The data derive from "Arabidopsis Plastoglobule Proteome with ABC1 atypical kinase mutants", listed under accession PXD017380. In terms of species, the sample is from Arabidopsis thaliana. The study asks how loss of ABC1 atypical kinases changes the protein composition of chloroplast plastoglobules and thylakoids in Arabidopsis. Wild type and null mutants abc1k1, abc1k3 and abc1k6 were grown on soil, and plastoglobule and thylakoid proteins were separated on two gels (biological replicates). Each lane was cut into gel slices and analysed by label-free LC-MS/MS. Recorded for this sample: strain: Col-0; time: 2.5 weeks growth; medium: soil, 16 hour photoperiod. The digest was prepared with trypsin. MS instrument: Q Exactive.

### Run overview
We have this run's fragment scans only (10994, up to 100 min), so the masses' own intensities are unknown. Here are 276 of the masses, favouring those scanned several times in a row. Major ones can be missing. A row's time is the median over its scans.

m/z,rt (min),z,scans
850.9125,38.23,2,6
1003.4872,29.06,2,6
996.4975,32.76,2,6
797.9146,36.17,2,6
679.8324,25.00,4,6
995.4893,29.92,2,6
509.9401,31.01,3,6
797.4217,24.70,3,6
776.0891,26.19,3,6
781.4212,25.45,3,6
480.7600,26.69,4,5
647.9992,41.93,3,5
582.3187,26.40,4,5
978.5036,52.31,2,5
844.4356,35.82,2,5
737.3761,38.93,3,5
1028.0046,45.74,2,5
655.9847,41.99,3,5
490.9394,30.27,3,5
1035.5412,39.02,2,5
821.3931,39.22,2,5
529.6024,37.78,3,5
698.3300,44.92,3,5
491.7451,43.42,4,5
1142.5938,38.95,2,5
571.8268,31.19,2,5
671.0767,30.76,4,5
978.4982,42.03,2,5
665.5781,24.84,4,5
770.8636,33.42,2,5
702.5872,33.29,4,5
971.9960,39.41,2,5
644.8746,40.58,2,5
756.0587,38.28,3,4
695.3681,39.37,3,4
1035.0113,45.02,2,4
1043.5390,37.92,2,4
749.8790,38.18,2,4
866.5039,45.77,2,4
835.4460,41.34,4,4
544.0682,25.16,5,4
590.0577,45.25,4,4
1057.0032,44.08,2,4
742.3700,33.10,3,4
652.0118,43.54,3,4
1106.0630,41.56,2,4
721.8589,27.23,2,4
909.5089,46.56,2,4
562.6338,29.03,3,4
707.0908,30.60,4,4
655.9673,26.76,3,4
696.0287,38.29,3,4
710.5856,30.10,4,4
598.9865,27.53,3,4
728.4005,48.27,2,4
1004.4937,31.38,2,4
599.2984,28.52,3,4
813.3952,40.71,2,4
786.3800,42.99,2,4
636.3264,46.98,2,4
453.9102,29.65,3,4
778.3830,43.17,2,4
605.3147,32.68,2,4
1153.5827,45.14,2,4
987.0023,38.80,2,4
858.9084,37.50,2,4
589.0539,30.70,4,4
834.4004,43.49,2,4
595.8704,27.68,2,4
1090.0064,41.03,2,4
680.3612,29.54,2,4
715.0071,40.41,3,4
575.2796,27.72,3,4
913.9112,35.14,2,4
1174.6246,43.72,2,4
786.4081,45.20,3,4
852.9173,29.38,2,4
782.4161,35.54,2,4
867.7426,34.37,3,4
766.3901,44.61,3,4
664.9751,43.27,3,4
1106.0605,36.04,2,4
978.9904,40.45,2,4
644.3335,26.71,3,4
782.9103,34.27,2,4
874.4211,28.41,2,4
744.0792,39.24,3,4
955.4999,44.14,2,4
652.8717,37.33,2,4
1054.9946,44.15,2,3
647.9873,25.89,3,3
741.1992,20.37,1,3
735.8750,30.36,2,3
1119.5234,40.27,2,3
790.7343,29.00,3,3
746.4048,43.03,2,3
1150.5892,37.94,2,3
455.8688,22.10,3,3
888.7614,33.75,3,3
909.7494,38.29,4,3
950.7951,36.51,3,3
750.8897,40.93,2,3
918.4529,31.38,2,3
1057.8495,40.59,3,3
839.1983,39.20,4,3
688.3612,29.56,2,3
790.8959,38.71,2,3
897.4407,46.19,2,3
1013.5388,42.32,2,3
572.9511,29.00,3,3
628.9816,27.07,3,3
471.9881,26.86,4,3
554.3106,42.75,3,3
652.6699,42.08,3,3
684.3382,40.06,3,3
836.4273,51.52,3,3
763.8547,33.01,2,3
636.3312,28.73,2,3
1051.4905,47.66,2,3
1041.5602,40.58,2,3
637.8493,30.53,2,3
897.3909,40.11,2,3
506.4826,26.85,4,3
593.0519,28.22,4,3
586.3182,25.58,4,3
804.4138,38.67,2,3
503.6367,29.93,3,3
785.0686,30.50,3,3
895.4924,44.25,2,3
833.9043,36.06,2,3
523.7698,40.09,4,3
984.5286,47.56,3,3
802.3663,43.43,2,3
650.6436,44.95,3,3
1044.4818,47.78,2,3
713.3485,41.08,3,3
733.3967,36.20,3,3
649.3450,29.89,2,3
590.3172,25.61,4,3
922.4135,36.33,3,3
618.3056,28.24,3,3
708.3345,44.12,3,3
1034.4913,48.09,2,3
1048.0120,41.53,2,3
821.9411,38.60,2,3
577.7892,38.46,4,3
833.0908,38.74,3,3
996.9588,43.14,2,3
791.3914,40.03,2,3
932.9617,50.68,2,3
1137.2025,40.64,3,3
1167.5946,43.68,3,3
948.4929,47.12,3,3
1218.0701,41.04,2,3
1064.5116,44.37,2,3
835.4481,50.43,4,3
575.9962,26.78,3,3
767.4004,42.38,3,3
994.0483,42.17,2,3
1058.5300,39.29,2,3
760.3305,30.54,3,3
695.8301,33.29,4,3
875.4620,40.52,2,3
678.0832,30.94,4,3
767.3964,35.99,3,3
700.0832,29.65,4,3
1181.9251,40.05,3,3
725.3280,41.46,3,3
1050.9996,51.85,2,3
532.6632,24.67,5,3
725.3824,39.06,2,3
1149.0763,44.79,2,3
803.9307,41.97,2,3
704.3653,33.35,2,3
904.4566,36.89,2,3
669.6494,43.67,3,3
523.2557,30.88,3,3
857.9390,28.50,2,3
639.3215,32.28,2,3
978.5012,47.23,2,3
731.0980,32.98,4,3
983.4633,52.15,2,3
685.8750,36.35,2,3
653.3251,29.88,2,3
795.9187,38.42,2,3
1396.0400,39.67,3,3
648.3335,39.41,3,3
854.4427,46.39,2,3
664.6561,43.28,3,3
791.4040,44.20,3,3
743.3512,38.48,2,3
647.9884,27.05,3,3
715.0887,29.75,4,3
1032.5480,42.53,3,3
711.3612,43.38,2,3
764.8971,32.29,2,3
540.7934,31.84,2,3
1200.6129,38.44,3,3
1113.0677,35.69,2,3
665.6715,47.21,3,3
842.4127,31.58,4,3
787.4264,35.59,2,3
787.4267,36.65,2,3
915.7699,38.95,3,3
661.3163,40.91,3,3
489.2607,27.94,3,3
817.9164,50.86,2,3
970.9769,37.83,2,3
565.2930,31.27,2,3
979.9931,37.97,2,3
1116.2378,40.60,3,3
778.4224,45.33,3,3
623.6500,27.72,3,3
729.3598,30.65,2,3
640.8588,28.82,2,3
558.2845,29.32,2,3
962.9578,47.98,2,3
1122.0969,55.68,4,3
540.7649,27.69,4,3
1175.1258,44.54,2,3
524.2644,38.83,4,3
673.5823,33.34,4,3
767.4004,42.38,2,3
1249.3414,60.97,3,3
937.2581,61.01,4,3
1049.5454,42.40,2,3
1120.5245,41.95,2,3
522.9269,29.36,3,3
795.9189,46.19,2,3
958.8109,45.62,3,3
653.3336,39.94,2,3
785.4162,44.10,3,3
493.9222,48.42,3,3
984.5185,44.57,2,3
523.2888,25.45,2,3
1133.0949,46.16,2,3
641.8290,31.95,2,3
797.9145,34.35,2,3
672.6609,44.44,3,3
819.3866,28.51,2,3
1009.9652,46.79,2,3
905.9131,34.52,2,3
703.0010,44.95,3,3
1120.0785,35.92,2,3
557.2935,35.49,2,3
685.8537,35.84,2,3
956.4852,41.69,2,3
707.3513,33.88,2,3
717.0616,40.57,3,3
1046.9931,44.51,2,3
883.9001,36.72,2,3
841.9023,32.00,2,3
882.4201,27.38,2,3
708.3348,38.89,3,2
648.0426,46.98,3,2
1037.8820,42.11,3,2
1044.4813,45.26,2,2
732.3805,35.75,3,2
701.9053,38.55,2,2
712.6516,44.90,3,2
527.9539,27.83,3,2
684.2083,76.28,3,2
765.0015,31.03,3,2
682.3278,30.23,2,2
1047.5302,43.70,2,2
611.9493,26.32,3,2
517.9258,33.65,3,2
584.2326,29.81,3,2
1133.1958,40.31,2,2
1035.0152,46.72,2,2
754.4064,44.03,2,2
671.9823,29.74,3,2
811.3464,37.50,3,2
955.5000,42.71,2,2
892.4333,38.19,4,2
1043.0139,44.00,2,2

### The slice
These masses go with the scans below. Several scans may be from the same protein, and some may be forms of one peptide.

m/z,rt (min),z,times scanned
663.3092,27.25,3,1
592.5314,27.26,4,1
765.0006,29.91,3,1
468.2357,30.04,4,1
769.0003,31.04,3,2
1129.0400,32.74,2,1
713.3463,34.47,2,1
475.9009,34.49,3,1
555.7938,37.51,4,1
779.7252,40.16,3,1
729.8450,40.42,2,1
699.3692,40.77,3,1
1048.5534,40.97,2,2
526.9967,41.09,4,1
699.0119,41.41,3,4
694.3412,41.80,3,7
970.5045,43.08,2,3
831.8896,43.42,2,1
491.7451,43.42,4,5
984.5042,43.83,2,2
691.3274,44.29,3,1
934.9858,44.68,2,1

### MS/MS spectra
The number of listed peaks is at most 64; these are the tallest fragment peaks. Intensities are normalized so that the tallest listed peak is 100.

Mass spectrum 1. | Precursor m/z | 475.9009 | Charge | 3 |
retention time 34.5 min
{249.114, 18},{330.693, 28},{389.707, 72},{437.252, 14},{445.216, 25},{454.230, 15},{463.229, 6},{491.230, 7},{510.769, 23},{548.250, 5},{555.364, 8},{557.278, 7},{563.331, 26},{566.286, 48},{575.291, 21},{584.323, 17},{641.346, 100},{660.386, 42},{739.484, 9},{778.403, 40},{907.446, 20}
Putative peptide: EFELEHGFVYR
Posterior probability: 99%
From: Ribulose bisphosphate carboxylase small subunit 2B, chloroplastic (RBCS-2B, P10797) (or a close relative)
Marked peaks: [(389.707, "y6++"), (437.252, "y3"), (445.216, "y7-H2O++"), (454.230, "y7++"), (510.769, "y8++"), (566.286, "y9-H2O++"), (575.291, "y9++"), (584.323, "y4"), (641.346, "y5"), (778.403, "y6"), (907.446, "y7")]

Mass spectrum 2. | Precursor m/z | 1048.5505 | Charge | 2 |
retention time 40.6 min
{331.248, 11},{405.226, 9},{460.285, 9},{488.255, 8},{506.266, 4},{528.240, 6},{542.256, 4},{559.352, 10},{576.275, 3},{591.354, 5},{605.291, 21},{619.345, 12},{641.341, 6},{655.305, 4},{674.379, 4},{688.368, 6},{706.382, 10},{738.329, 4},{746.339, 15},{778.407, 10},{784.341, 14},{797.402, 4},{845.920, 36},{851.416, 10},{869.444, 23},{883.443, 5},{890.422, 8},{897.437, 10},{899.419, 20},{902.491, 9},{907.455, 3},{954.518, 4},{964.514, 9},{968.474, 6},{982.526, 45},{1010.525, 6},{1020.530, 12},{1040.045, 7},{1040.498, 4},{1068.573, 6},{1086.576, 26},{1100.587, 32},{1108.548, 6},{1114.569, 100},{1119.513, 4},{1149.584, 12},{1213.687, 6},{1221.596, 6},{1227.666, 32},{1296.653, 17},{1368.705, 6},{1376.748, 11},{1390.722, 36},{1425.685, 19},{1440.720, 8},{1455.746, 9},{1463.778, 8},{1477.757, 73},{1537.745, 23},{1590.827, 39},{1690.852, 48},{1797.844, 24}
Putative peptide: KFETLSYLPDLS[Formyl]DVELAK
Posterior probability: 85%
Alternatives: something unlisted [15%]
From: Ribulose bisphosphate carboxylase small subunit 2B, chloroplastic (RBCS-2B, P10797) (or a close relative)
Marked peaks: [(460.285, "y4"), (488.255, "b4-H2O"), (506.266, "b4"), (559.352, "y5"), (591.354, "a5"), (619.345, "b5"), (674.379, "y6"), (688.368, "b6-H2O"), (706.382, "b6"), (851.416, "b7-H2O"), (869.444, "b7"), (883.443, "b15++"), (902.491, "y8"), (964.514, "b8-H2O"), (982.526, "b8"), (1040.045, "precursor-NH3++"), (1114.569, "y10"), (1227.666, "y11"), (1390.722, "y12"), (1477.757, "y13"), (1537.745, "b13"), (1590.827, "y14")]

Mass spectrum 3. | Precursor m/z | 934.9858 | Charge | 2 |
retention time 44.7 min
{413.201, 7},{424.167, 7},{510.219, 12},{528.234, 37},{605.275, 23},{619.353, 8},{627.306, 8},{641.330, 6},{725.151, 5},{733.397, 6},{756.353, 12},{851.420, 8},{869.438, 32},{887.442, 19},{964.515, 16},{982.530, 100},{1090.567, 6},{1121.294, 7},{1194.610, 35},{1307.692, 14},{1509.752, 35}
Against scan 2, this peptide measures about 227.13 Da lighter. Shared peaks include that scan's b5, b7 and b8. Moved by the same mass: that scan's y10 to 887.442 (y8 here).
Putative peptide: KFETLSYLPDLSDVEL
Posterior probability: 90%
From: Ribulose bisphosphate carboxylase small subunit 2B, chloroplastic (RBCS-2B, P10797) (or a close relative)
Marked peaks: [(528.234, "internal PDLSD"), (619.353, "b5"), (627.306, "internal PDLSDV"), (869.438, "b7"), (887.442, "y8"), (964.515, "b8-H2O"), (982.530, "b8"), (1194.610, "b10"), (1307.692, "b11"), (1509.752, "b13")]

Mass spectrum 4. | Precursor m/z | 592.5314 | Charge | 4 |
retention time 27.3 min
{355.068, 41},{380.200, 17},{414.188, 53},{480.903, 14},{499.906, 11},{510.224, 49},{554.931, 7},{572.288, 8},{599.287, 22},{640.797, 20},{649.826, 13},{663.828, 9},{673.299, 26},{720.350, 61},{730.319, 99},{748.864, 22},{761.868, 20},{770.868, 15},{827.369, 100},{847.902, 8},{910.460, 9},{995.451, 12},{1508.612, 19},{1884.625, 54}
Putative peptide: LEHGFVYREHGNTPGYYDGR
Posterior probability: 90%
From: Ribulose bisphosphate carboxylase small subunit 2B, chloroplastic (RBCS-2B, P10797) (or a close relative)
Marked peaks: [(380.200, "b3"), (414.188, "y7++"), (510.224, "y4"), (673.299, "y5"), (720.350, "b12++"), (730.319, "y6"), (761.868, "b13-H2O++"), (770.868, "b13++"), (827.369, "y7"), (847.902, "b15++")]

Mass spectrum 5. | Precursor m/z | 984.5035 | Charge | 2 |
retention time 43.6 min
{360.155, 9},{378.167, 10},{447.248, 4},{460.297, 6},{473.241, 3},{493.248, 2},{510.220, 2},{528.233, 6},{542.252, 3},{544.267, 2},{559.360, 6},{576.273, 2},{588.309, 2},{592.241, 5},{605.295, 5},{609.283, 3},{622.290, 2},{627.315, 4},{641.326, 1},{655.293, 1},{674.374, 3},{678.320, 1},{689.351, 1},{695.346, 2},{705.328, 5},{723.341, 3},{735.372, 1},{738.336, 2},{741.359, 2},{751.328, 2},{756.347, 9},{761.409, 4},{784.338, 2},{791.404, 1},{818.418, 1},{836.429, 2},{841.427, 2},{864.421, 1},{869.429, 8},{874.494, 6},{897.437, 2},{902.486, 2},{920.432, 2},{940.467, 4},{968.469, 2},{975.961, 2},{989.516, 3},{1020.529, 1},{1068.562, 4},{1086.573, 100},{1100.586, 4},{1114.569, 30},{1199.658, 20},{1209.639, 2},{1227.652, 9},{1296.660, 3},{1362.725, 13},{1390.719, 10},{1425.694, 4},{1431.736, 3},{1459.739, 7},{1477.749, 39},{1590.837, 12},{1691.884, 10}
Against scan 2, this peptide measures about 128.09 Da lighter. Recurring here: that scan's y6, y13 and y14. Moved by the same mass: scan 2's b4 to 378.167 (b3 here).
Putative peptide: FETLS[Formyl]YLPDLSDVELAK
Posterior probability: 80%
Alternatives: something unlisted [20%]
From: Ribulose bisphosphate carboxylase small subunit 2B, chloroplastic (RBCS-2B, P10797) (or a close relative), if the peptide is right
Marked peaks: [(360.155, "b3-H2O"), (378.167, "b3"), (473.241, "b4-H2O"), (528.233, "internal PDLSD"), (674.374, "y6"), (751.328, "b6-H2O"), (761.409, "y7"), (864.421, "b7-H2O"), (874.494, "y8"), (989.516, "y9"), (1068.562, "y10-H2O"), (1086.573, "y10"), (1199.658, "y11"), (1362.725, "y12"), (1459.739, "y13-H2O"), (1477.749, "y13"), (1590.837, "y14"), (1691.884, "y15")]

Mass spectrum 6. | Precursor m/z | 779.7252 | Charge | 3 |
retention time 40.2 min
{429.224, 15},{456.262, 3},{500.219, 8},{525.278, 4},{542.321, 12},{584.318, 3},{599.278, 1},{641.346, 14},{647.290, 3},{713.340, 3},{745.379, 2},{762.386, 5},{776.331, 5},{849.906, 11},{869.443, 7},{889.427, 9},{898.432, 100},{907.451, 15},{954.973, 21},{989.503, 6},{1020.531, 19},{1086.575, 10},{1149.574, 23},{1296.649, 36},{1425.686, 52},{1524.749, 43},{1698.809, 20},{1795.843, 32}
Against scan 1, this peptide measures about 911.47 Da heavier. Recurring here: that scan's y4, y5 and y7.
Putative peptide: NKWIPC[Propionamide]VEFELEHGFVYR
Posterior probability: 85%
Alternatives: something unlisted [15%]
From: Ribulose bisphosphate carboxylase small subunit 2B, chloroplastic (RBCS-2B, P10797) (or a close relative)
Marked peaks: [(429.224, "b3"), (500.219, "internal PC[Propionamide]VE"), (525.278, "b4-NH3"), (584.318, "y4"), (641.346, "y5"), (647.290, "internal PC[Propionamide]VEF"), (713.340, "y11++"), (776.331, "internal PC[Propionamide]VEFE"), (849.906, "y13++"), (889.427, "y7-H2O"), (898.432, "y14++"), (907.451, "y7"), (954.973, "y15++"), (1020.531, "y8"), (1149.574, "y9"), (1296.649, "y10"), (1425.686, "y11"), (1524.749, "y12"), (1698.809, "y13"), (1795.843, "y14")]

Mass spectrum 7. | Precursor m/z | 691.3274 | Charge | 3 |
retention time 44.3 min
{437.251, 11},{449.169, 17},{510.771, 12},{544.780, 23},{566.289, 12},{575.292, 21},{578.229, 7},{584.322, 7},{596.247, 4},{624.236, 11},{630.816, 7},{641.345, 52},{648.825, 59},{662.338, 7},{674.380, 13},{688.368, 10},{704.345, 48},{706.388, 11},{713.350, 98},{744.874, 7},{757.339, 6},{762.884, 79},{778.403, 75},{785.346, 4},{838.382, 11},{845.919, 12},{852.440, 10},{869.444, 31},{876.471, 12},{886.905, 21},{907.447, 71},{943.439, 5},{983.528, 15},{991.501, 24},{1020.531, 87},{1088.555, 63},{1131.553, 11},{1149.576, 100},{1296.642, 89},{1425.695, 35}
Relative to scan 1, the neutral mass is about 646.28 Da heavier. Recurring here: scan 1's y3, y4, y5, y6, y7, y8++ and y9++.
Putative peptide: WIPC[Trioxidation]VEFELEHGFVYR
Posterior probability: 90%
From: Ribulose bisphosphate carboxylase small subunit 2B, chloroplastic (RBCS-2B, P10797) (or a close relative)
Marked peaks: [(437.251, "y3"), (510.771, "y8++"), (566.289, "y9-H2O++"), (575.292, "y9++"), (584.322, "y4"), (624.236, "internal PC[Trioxidation]VEF"), (641.345, "y5"), (648.825, "y10++"), (704.345, "y11-H2O++"), (713.350, "y11++"), (762.884, "y12++"), (778.403, "y6"), (838.382, "y13++"), (886.905, "y14++"), (907.447, "y7"), (943.439, "y15++"), (1020.531, "y8"), (1131.553, "y9-H2O"), (1149.576, "y9"), (1296.642, "y10"), (1425.695, "y11")]

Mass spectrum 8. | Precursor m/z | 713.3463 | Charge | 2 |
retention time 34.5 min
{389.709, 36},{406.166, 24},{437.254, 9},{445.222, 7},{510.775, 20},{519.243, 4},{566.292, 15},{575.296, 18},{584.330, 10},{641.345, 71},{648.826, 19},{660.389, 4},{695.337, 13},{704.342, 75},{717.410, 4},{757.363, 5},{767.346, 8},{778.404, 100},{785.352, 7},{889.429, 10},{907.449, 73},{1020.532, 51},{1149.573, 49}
Same neutral mass as scan 1, in a different charge state and at about the same time. Recurring here: that scan's y3, y4, y5, y6, y6++, y7, y8++ and y9++.
Putative peptide: EFELEHGFVYR
Posterior probability: 99%
From: Ribulose bisphosphate carboxylase small subunit 2B, chloroplastic (RBCS-2B, P10797) (or a close relative)
Marked peaks: [(389.709, "y6++"), (406.166, "b3"), (437.254, "y3"), (445.222, "y7-H2O++"), (510.775, "y8++"), (519.243, "b4"), (566.292, "y9-H2O++"), (575.296, "y9++"), (584.330, "y4"), (641.345, "y5"), (648.826, "y10++"), (704.342, "precursor-H2O++"), (767.346, "b6-H2O"), (778.404, "y6"), (785.352, "b6"), (889.429, "y7-H2O"), (907.449, "y7"), (1020.532, "y8"), (1149.573, "y9")]

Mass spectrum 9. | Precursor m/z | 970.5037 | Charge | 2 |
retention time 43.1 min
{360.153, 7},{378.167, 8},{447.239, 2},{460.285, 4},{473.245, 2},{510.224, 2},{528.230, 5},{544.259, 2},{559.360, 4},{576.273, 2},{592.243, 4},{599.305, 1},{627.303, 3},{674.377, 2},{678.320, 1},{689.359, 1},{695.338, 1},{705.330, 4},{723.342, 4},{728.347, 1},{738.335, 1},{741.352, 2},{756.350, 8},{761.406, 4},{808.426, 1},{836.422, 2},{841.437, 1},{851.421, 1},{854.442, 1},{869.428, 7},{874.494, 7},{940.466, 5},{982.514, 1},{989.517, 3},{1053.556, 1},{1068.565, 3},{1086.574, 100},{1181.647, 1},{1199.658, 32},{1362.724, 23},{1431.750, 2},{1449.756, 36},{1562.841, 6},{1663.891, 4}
Putative peptide: FETLSYLPDLSDVELAK
Posterior probability: 99%
From: Ribulose bisphosphate carboxylase small subunit 2B, chloroplastic (RBCS-2B, P10797) (or a close relative)
Marked peaks: [(378.167, "b3"), (473.245, "b4-H2O"), (528.230, "internal PDLSD"), (627.303, "internal PDLSDV"), (674.377, "y6"), (723.342, "b6-H2O"), (741.352, "b6"), (761.406, "y7"), (836.422, "b7-H2O"), (854.442, "b7"), (874.494, "y8"), (989.517, "y9"), (1068.565, "y10-H2O"), (1086.574, "y10"), (1181.647, "y11-H2O"), (1199.658, "y11"), (1362.724, "y12"), (1431.750, "y13-H2O"), (1449.756, "y13"), (1562.841, "y14"), (1663.891, "y15")]

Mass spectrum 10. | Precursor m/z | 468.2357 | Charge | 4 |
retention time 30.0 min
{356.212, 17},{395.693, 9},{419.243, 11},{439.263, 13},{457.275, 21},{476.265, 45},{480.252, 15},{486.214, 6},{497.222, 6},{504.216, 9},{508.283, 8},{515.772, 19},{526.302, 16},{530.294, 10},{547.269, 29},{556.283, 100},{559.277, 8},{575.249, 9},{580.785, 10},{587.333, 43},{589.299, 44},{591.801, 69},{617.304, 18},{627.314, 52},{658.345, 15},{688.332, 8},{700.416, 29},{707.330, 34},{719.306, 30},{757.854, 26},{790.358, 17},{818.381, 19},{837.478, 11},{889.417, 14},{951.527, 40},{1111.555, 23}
Putative peptide: IEITC[Carbamidomethyl]AAC[Carbamidomethyl]GGHLGHVFK
Posterior probability: 99%
From: Peptide methionine sulfoxide reductase B2, chloroplastic (MSRB2, Q9C5C8)
Marked peaks: [(356.212, "b3"), (419.243, "y7++"), (439.263, "b4-H2O"), (457.275, "b4"), (476.265, "y9++"), (504.216, "internal EITC[Carbamidomethyl]"), (556.283, "y10++"), (587.333, "y5"), (591.801, "y11++"), (617.304, "b5"), (627.314, "y12++"), (688.332, "b6"), (700.416, "y6"), (707.330, "y13++"), (757.854, "y14++"), (837.478, "y7"), (951.527, "y9"), (1111.555, "y10")]

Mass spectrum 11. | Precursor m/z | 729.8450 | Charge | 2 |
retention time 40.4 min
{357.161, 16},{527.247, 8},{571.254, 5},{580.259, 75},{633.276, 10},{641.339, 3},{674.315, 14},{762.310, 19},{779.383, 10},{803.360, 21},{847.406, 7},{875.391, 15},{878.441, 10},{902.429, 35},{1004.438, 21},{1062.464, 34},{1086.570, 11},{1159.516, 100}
Putative peptide: WIPC[Carbamidomethyl]VEFELEH
Posterior probability: 99%
From: Ribulose bisphosphate carboxylase small subunit 2B, chloroplastic (RBCS-2B, P10797) (or a close relative)
Marked peaks: [(357.161, "internal PC[Carbamidomethyl]V"), (527.247, "y4"), (571.254, "y9-H2O++"), (580.259, "y9++"), (633.276, "internal PC[Carbamidomethyl]VEF"), (674.315, "y5"), (762.310, "internal PC[Carbamidomethyl]VEFE"), (803.360, "y6"), (902.429, "y7"), (1062.464, "y8"), (1159.516, "y9")]

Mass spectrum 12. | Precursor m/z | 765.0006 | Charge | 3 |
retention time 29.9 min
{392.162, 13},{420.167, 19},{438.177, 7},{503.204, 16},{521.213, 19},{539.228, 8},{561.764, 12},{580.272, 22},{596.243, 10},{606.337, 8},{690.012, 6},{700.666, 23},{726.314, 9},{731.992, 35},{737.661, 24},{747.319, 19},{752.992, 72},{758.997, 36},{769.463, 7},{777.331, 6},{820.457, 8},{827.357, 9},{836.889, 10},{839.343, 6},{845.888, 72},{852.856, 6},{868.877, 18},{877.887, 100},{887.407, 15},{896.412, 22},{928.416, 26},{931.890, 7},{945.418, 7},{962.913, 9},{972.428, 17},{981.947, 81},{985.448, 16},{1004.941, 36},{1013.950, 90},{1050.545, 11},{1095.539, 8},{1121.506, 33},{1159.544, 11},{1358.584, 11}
Putative peptide: EHGNTPGYYDGRYWTM[Dioxidation]WK
Posterior probability: 15%
Alternatives: EHGNTPGYYDGRYW[Dioxidation]TMWK [15%]; EHGNTPGYYDGRYWTMW[Dioxidation]K [10%]; something unlisted [60%]
From: Ribulose bisphosphate carboxylase small subunit 2B, chloroplastic (RBCS-2B, P10797) (or a close relative), if the peptide is right
Marked peaks (best match): [(420.167, "b4-H2O"), (438.177, "b4"), (521.213, "b5-H2O"), (539.228, "b5"), (580.272, "y8++"), (596.243, "b11++"), (747.319, "b13-NH3++"), (758.997, "precursor-H2O+++"), (839.343, "b8-NH3"), (877.887, "y13++"), (928.416, "y14++"), (1004.941, "y16-H2O++"), (1013.950, "y16++"), (1159.544, "y8")]

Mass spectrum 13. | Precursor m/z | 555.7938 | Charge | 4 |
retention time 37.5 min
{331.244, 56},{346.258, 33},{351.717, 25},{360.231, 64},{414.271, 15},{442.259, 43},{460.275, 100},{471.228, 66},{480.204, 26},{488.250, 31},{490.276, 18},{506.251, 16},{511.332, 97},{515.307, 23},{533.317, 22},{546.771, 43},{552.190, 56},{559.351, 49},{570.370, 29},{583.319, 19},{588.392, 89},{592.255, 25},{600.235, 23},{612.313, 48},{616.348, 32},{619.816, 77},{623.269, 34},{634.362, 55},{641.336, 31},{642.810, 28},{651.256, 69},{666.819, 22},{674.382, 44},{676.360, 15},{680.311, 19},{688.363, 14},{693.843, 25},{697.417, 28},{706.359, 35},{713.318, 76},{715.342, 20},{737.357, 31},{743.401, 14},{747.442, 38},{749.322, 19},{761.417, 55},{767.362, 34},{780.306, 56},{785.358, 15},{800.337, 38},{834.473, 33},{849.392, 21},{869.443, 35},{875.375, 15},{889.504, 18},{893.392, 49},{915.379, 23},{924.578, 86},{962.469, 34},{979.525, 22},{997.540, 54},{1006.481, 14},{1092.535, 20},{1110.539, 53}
Relative to scan 2, this peptide measures about 124.06 Da heavier. Recurring here: that scan's y4, y5 and y6.
Putative peptide: KKFETLSYLPDLSDVELAK plus an aluminium ion in place of three protons (+23.958 Da), site not determined
Posterior probability: 90%
From: Ribulose bisphosphate carboxylase small subunit 2B, chloroplastic (RBCS-2B, P10797) (or a close relative)
Marked peaks: [(442.259, "y4-H2O"), (460.275, "y4"), (490.276, "b8-H2O++"), (515.307, "b4-H2O"), (533.317, "b4"), (546.771, "y10-H2O++"), (552.190, "internal PD[Cation:Al]LSD"), (559.351, "y5"), (612.313, "y11++"), (616.348, "b5-H2O"), (634.362, "b5"), (674.382, "y6"), (693.843, "y12++"), (737.357, "y13++"), (743.401, "y7-H2O"), (747.442, "b6"), (761.417, "y7"), (834.473, "b7"), (979.525, "b8-H2O"), (997.540, "b8"), (1092.535, "y10-H2O"), (1110.539, "y10")]

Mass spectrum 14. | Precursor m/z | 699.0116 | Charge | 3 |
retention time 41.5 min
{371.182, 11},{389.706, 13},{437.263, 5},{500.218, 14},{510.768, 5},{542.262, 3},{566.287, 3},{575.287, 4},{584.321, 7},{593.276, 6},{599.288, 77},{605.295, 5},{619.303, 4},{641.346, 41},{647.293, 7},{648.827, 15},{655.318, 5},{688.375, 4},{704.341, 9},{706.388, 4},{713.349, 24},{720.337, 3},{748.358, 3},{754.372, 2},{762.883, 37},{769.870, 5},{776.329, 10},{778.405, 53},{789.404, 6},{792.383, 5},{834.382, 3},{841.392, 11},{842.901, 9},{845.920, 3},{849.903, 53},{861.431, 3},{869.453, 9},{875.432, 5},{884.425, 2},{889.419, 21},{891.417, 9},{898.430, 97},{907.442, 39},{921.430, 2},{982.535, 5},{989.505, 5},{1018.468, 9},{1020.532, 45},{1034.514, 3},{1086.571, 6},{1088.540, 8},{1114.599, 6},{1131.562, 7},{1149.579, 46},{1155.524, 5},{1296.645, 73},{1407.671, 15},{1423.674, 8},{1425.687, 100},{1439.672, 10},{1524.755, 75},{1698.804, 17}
Putative peptide: none found

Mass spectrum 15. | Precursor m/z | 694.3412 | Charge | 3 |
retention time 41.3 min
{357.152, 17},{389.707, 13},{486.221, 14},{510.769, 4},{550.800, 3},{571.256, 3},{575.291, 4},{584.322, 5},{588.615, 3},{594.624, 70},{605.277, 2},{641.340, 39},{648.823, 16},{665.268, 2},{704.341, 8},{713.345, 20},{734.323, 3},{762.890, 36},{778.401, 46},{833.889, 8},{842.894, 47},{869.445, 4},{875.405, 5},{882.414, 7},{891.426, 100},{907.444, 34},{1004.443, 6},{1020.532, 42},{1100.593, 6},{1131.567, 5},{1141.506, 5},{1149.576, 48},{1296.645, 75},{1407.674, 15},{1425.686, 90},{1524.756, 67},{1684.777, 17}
Against scan 7, this peptide measures about 9.04 Da heavier. The peaks in common include scan 7's y8++, y9, y9++, y10, y10++, y11, y11++ and y12++. Moved by the same mass, divided by the ion's charge: that scan's y13++ to 842.894, y14++ to 891.426.
Putative peptide: WIPC[Carbamidomethyl]VEFELEHGFVYR
Posterior probability: 99%
From: Ribulose bisphosphate carboxylase small subunit 2B, chloroplastic (RBCS-2B, P10797) (or a close relative)
Marked peaks: [(389.707, "y6++"), (510.769, "y8++"), (575.291, "y9++"), (584.322, "y4"), (641.340, "y5"), (648.823, "y10++"), (704.341, "y11-H2O++"), (713.345, "y11++"), (762.890, "y12++"), (778.401, "y6"), (833.889, "y13-H2O++"), (842.894, "y13++"), (882.414, "y14-H2O++"), (891.426, "y14++"), (907.444, "y7"), (1020.532, "y8"), (1131.567, "y9-H2O"), (1149.576, "y9"), (1296.645, "y10"), (1407.674, "y11-H2O"), (1425.686, "y11"), (1524.756, "y12"), (1684.777, "y13")]

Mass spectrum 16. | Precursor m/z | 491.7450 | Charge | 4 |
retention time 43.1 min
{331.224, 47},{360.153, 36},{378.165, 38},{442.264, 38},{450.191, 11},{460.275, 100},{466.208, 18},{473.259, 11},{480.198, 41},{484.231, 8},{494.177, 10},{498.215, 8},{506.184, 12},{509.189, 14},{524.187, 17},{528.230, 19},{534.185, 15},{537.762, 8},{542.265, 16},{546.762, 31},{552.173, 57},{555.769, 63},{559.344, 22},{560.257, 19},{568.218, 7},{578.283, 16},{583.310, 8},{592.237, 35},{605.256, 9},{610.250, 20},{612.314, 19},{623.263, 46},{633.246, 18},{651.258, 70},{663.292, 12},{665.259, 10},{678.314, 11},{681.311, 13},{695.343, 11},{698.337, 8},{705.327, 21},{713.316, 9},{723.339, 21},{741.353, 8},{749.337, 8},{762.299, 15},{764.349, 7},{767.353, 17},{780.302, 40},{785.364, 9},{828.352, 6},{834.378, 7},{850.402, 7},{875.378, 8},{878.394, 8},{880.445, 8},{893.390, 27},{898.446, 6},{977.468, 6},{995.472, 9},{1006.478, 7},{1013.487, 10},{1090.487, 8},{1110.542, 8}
Compared with scan 9, the neutral mass is about 23.96 Da heavier. The peaks in common include that scan's b3 and b6. Moved by the same mass: scan 9's y6 to 698.337, y7 to 785.364, y8 to 898.446, y9 to 1013.487, y10 to 1110.542.
Putative peptide: FETLSYLPDLSDVELAK with an aluminium ion in place of three protons (+23.958 Da); the site is not settled
Posterior probability: 90%
From: Ribulose bisphosphate carboxylase small subunit 2B, chloroplastic (RBCS-2B, P10797) (or a close relative)
Marked peaks: [(360.153, "b3-H2O"), (378.165, "b3"), (442.264, "y4-H2O"), (460.275, "y4"), (546.762, "y10-H2O++"), (555.769, "y10++"), (559.344, "y5"), (578.283, "b5"), (612.314, "y11++"), (651.258, "internal PDLSD[Cation:Al]V"), (681.311, "y6-NH3"), (698.337, "y6"), (723.339, "b6-H2O"), (741.353, "b6"), (767.353, "y7-H2O"), (785.364, "y7"), (880.445, "y8-H2O"), (898.446, "y8"), (995.472, "y9-H2O"), (1013.487, "y9"), (1110.542, "y10")]

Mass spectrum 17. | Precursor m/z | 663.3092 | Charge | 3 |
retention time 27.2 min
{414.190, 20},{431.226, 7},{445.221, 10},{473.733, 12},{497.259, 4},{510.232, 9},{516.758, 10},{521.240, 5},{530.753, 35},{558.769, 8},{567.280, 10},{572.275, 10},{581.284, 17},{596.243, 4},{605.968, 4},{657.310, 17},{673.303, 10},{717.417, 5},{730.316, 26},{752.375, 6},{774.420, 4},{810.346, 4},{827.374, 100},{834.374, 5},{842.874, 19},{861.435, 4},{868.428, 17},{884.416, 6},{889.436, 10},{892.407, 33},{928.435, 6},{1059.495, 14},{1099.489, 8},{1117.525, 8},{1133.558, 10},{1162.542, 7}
Against scan 4, the neutral mass is about 379.19 Da lighter. Recurring here: scan 4's y4, y5, y6, y7 and y7++. Moved by the same mass, divided by the ion's charge: scan 4's b12++ to 530.753 (b9++ here), b13++ to 581.284 (b10++ here).
Putative peptide: GFVYREHGNTPGYYDGR
Posterior probability: 99%
From: Ribulose bisphosphate carboxylase small subunit 2B, chloroplastic (RBCS-2B, P10797) (or a close relative)
Marked peaks: [(414.190, "y7++"), (445.221, "b7++"), (473.733, "b8++"), (510.232, "y4"), (530.753, "b9++"), (572.275, "b10-H2O++"), (581.284, "b10++"), (657.310, "precursor-H2O+++"), (673.303, "y5"), (730.316, "y6"), (752.375, "b6"), (810.346, "y7-NH3"), (827.374, "y7"), (834.374, "y14-NH3++"), (842.874, "y14++"), (861.435, "a7"), (889.436, "b7"), (892.407, "y15++"), (928.435, "b8-H2O"), (1099.489, "y10")]

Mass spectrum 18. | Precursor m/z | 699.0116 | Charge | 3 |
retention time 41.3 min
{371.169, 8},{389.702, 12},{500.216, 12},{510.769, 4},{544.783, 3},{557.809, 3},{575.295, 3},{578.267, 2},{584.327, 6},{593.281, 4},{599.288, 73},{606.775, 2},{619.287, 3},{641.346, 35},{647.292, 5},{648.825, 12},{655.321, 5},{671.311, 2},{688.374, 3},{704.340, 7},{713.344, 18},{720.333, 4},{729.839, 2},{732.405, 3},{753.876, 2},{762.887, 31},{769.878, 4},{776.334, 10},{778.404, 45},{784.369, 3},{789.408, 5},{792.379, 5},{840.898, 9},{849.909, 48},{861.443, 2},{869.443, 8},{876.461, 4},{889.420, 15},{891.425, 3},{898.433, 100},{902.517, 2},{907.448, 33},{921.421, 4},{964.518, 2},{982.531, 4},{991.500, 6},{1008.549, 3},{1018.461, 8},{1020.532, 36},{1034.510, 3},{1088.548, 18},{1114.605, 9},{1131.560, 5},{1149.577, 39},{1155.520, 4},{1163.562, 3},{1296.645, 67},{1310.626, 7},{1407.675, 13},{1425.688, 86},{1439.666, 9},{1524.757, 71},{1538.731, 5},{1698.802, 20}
Putative peptide: unassigned

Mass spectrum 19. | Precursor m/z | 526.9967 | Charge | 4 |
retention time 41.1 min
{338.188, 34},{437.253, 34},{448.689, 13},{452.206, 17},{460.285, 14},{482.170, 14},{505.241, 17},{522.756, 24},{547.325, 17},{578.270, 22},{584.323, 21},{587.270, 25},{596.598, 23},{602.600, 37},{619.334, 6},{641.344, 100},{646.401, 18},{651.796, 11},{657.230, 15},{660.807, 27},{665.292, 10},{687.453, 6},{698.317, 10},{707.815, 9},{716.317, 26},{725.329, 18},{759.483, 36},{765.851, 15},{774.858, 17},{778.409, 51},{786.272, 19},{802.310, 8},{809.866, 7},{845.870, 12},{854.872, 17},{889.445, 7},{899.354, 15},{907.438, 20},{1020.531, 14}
Relative to scan 15, the neutral mass is about 23.96 Da heavier. The peaks in common include that scan's y4, y5, y6, y7 and y8. Moved by the same mass, divided by the ion's charge: that scan's y9++ to 587.270, y10++ to 660.807, y11++ to 725.329, y12++ to 774.858, y13++ to 854.872.
Putative peptide: WIPC[Carbamidomethyl]VEFELEHGFVYR plus an aluminium ion in place of three protons (+23.958 Da), site not determined
Posterior probability: 90%
From: Ribulose bisphosphate carboxylase small subunit 2B, chloroplastic (RBCS-2B, P10797) (or a close relative)
Marked peaks: [(338.188, "y2"), (437.253, "y3"), (452.206, "y14++++"), (578.270, "y9-H2O++"), (584.323, "y4"), (587.270, "y9++"), (602.600, "y14+++"), (641.344, "y5"), (651.796, "y10-H2O++"), (660.807, "y10++"), (716.317, "y11-H2O++"), (725.329, "y11++"), (765.851, "y12-H2O++"), (774.858, "y12++"), (778.409, "y6"), (786.272, "internal PC[Carbamidomethyl]VEFE[Cation:Al]"), (845.870, "y13-H2O++"), (854.872, "y13++"), (889.445, "y7-H2O"), (907.438, "y7"), (1020.531, "y8")]

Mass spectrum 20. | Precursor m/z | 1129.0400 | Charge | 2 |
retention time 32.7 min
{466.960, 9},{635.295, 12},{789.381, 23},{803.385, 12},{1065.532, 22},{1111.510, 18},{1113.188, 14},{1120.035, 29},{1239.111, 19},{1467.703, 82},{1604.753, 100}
Putative peptide: ANGYFVHSTVDQFSGESSPVK selected as M+1
Posterior probability: 60%
Alternatives: something unlisted [40%]
From: Peptidyl-prolyl cis-trans isomerase FKBP16-1, chloroplastic (FKBP16-1, Q944B0), if the peptide is right
Marked peaks: [(635.295, "b6-NH3"), (789.381, "b7"), (1065.532, "y10"), (1120.035, "precursor-NH3++"), (1467.703, "y14"), (1604.753, "y15")]

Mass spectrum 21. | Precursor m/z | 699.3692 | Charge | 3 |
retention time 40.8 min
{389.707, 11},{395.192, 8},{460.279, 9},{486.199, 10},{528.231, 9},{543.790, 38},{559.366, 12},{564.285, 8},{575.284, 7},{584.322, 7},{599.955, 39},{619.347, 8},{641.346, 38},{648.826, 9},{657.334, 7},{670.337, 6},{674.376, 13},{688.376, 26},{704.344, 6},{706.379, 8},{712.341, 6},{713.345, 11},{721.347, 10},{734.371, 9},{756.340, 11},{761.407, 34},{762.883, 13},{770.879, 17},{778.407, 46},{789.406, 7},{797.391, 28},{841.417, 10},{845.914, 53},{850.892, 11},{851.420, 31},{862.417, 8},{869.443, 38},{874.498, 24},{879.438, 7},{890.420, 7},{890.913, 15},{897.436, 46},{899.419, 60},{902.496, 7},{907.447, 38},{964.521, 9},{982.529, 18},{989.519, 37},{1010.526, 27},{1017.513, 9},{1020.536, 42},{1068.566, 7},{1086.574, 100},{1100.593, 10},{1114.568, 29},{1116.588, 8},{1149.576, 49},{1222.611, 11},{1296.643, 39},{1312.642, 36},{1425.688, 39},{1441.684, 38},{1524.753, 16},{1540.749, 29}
Putative peptide: KFETLS[Formyl]YLPDLSDVELAK
Posterior probability: 35%
Alternatives: something unlisted [65%]
From: Ribulose bisphosphate carboxylase small subunit 2B, chloroplastic (RBCS-2B, P10797) (or a close relative), if the peptide is right
Marked peaks: [(460.279, "y4"), (528.231, "internal PDLSD"), (543.790, "y10++"), (619.347, "b5"), (674.376, "y6"), (706.379, "a6"), (734.371, "b6"), (761.407, "y7"), (869.443, "a7"), (874.498, "y8"), (897.436, "b7"), (982.529, "a8"), (989.519, "y9"), (1010.526, "b8"), (1068.566, "y10-H2O"), (1086.574, "y10"), (1222.611, "b10")]

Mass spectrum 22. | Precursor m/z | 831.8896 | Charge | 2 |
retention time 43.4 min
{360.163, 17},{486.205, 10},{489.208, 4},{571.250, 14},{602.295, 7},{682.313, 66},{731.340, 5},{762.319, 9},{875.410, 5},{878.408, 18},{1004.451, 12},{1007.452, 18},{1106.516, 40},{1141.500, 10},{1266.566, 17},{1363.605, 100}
Relative to scan 11, the neutral mass is about 204.09 Da heavier. Moved by the same mass: scan 11's y4 to 731.340 (y6 here), y5 to 878.408 (y7 here), y6 to 1007.452 (y8 here), y7 to 1106.516 (y9 here), y8 to 1266.566 (y10 here).
Putative peptide: WIPC[Carbamidomethyl]VEFELEHGF
Posterior probability: 99%
From: Ribulose bisphosphate carboxylase small subunit 2B, chloroplastic (RBCS-2B, P10797) (or a close relative)
Marked peaks: [(360.163, "y3"), (486.205, "internal PC[Carbamidomethyl]VE"), (489.208, "y4"), (602.295, "y5"), (682.313, "y11++"), (731.340, "y6"), (762.319, "internal PC[Carbamidomethyl]VEFE"), (878.408, "y7"), (1007.452, "y8"), (1106.516, "y9"), (1266.566, "y10"), (1363.605, "y11")]

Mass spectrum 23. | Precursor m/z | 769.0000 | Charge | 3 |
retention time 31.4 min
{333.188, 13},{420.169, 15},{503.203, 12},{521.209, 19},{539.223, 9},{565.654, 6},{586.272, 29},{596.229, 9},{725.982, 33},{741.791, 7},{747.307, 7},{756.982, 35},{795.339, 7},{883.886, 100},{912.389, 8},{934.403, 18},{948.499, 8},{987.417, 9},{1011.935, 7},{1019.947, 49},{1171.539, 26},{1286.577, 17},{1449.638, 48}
Putative peptide: EHGNTPGYYDGRYWT[Formyl]M[Oxidation]WK
Posterior probability: 45%
Alternatives: EHGNTPGYYDGRYW[Oxidation]T[Formyl]MWK [30%]; EHGNTPGYYDGRYWT[Formyl]MW[Oxidation]K [5%]; something unlisted [20%]
From: Ribulose bisphosphate carboxylase small subunit 2B, chloroplastic (RBCS-2B, P10797) (or a close relative)
Marked peaks (best match): [(333.188, "y2"), (420.169, "b4-H2O"), (521.209, "b5-H2O"), (539.223, "b5"), (586.272, "y8++"), (596.229, "b11++"), (725.982, "y17+++"), (747.307, "b13-NH3++"), (795.339, "y5"), (883.886, "y13++"), (934.403, "y14++"), (1019.947, "y16++"), (1171.539, "y8"), (1286.577, "y9"), (1449.638, "y10")]

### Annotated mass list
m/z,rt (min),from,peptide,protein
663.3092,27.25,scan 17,GFVYREHGNTPGYYDGR,RBCS-2B (or a close relative)
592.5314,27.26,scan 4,LEHGFVYREHGNTPGYYDGR,RBCS-2B (or a close relative)
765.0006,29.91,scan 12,EHGNTPGYYDGRYWTM[Dioxidation]WK (only a guess),"RBCS-2B (or a close relative), if the peptide is right"
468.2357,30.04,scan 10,IEITC[Carbamidomethyl]AAC[Carbamidomethyl]GGHLGHVFK,MSRB2
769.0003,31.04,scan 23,EHGNTPGYYDGRYWT[Formyl]M[Oxidation]WK (site uncertain),RBCS-2B (or a close relative)
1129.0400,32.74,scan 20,ANGYFVHSTVDQFSGESSPVK selected as M+1 (uncertain),"FKBP16-1, if the peptide is right"
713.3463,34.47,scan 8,EFELEHGFVYR,RBCS-2B (or a close relative)
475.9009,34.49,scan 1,EFELEHGFVYR,RBCS-2B (or a close relative)
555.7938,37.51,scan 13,KKFETLSYLPDLSDVELAK with an aluminium ion in place of three protons (+23.958 Da); the site is not settled,RBCS-2B (or a close relative)
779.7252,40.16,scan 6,NKWIPC[Propionamide]VEFELEHGFVYR,RBCS-2B (or a close relative)
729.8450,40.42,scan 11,WIPC[Carbamidomethyl]VEFELEH,RBCS-2B (or a close relative)
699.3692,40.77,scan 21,KFETLS[Formyl]YLPDLSDVELAK (only a guess),"RBCS-2B (or a close relative), if the peptide is right"
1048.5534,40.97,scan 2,KFETLSYLPDLS[Formyl]DVELAK,RBCS-2B (or a close relative)
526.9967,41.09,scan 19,"WIPC[Carbamidomethyl]VEFELEHGFVYR plus an aluminium ion in place of three protons (+23.958 Da), site not determined",RBCS-2B (or a close relative)
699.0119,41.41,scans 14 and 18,no label,-
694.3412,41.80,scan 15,WIPC[Carbamidomethyl]VEFELEHGFVYR,RBCS-2B (or a close relative)
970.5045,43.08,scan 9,FETLSYLPDLSDVELAK,RBCS-2B (or a close relative)
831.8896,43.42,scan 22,WIPC[Carbamidomethyl]VEFELEHGF,RBCS-2B (or a close relative)
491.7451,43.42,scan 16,FETLSYLPDLSDVELAK with an aluminium ion in place of three protons (+23.958 Da) (unlocalised),RBCS-2B (or a close relative)
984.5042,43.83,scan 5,FETLS[Formyl]YLPDLSDVELAK (uncertain),"RBCS-2B (or a close relative), if the peptide is right"
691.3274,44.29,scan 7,WIPC[Trioxidation]VEFELEHGFVYR,RBCS-2B (or a close relative)
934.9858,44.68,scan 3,KFETLSYLPDLSDVEL,RBCS-2B (or a close relative)

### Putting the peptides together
- Scans 1, 2, 3, 4, 6, 7, 8, 9, 11, 13, 15, 16, 17, 19, 22 and 23: 12 peptides of Ribulose bisphosphate carboxylase small subunit 2B, chloroplastic (RBCS-2B, P10797). These scans cover residues 65-83 and 91-126 of its 181 residues. Each could also come from a close relative. Scans 5, 12 and 21 may belong here too.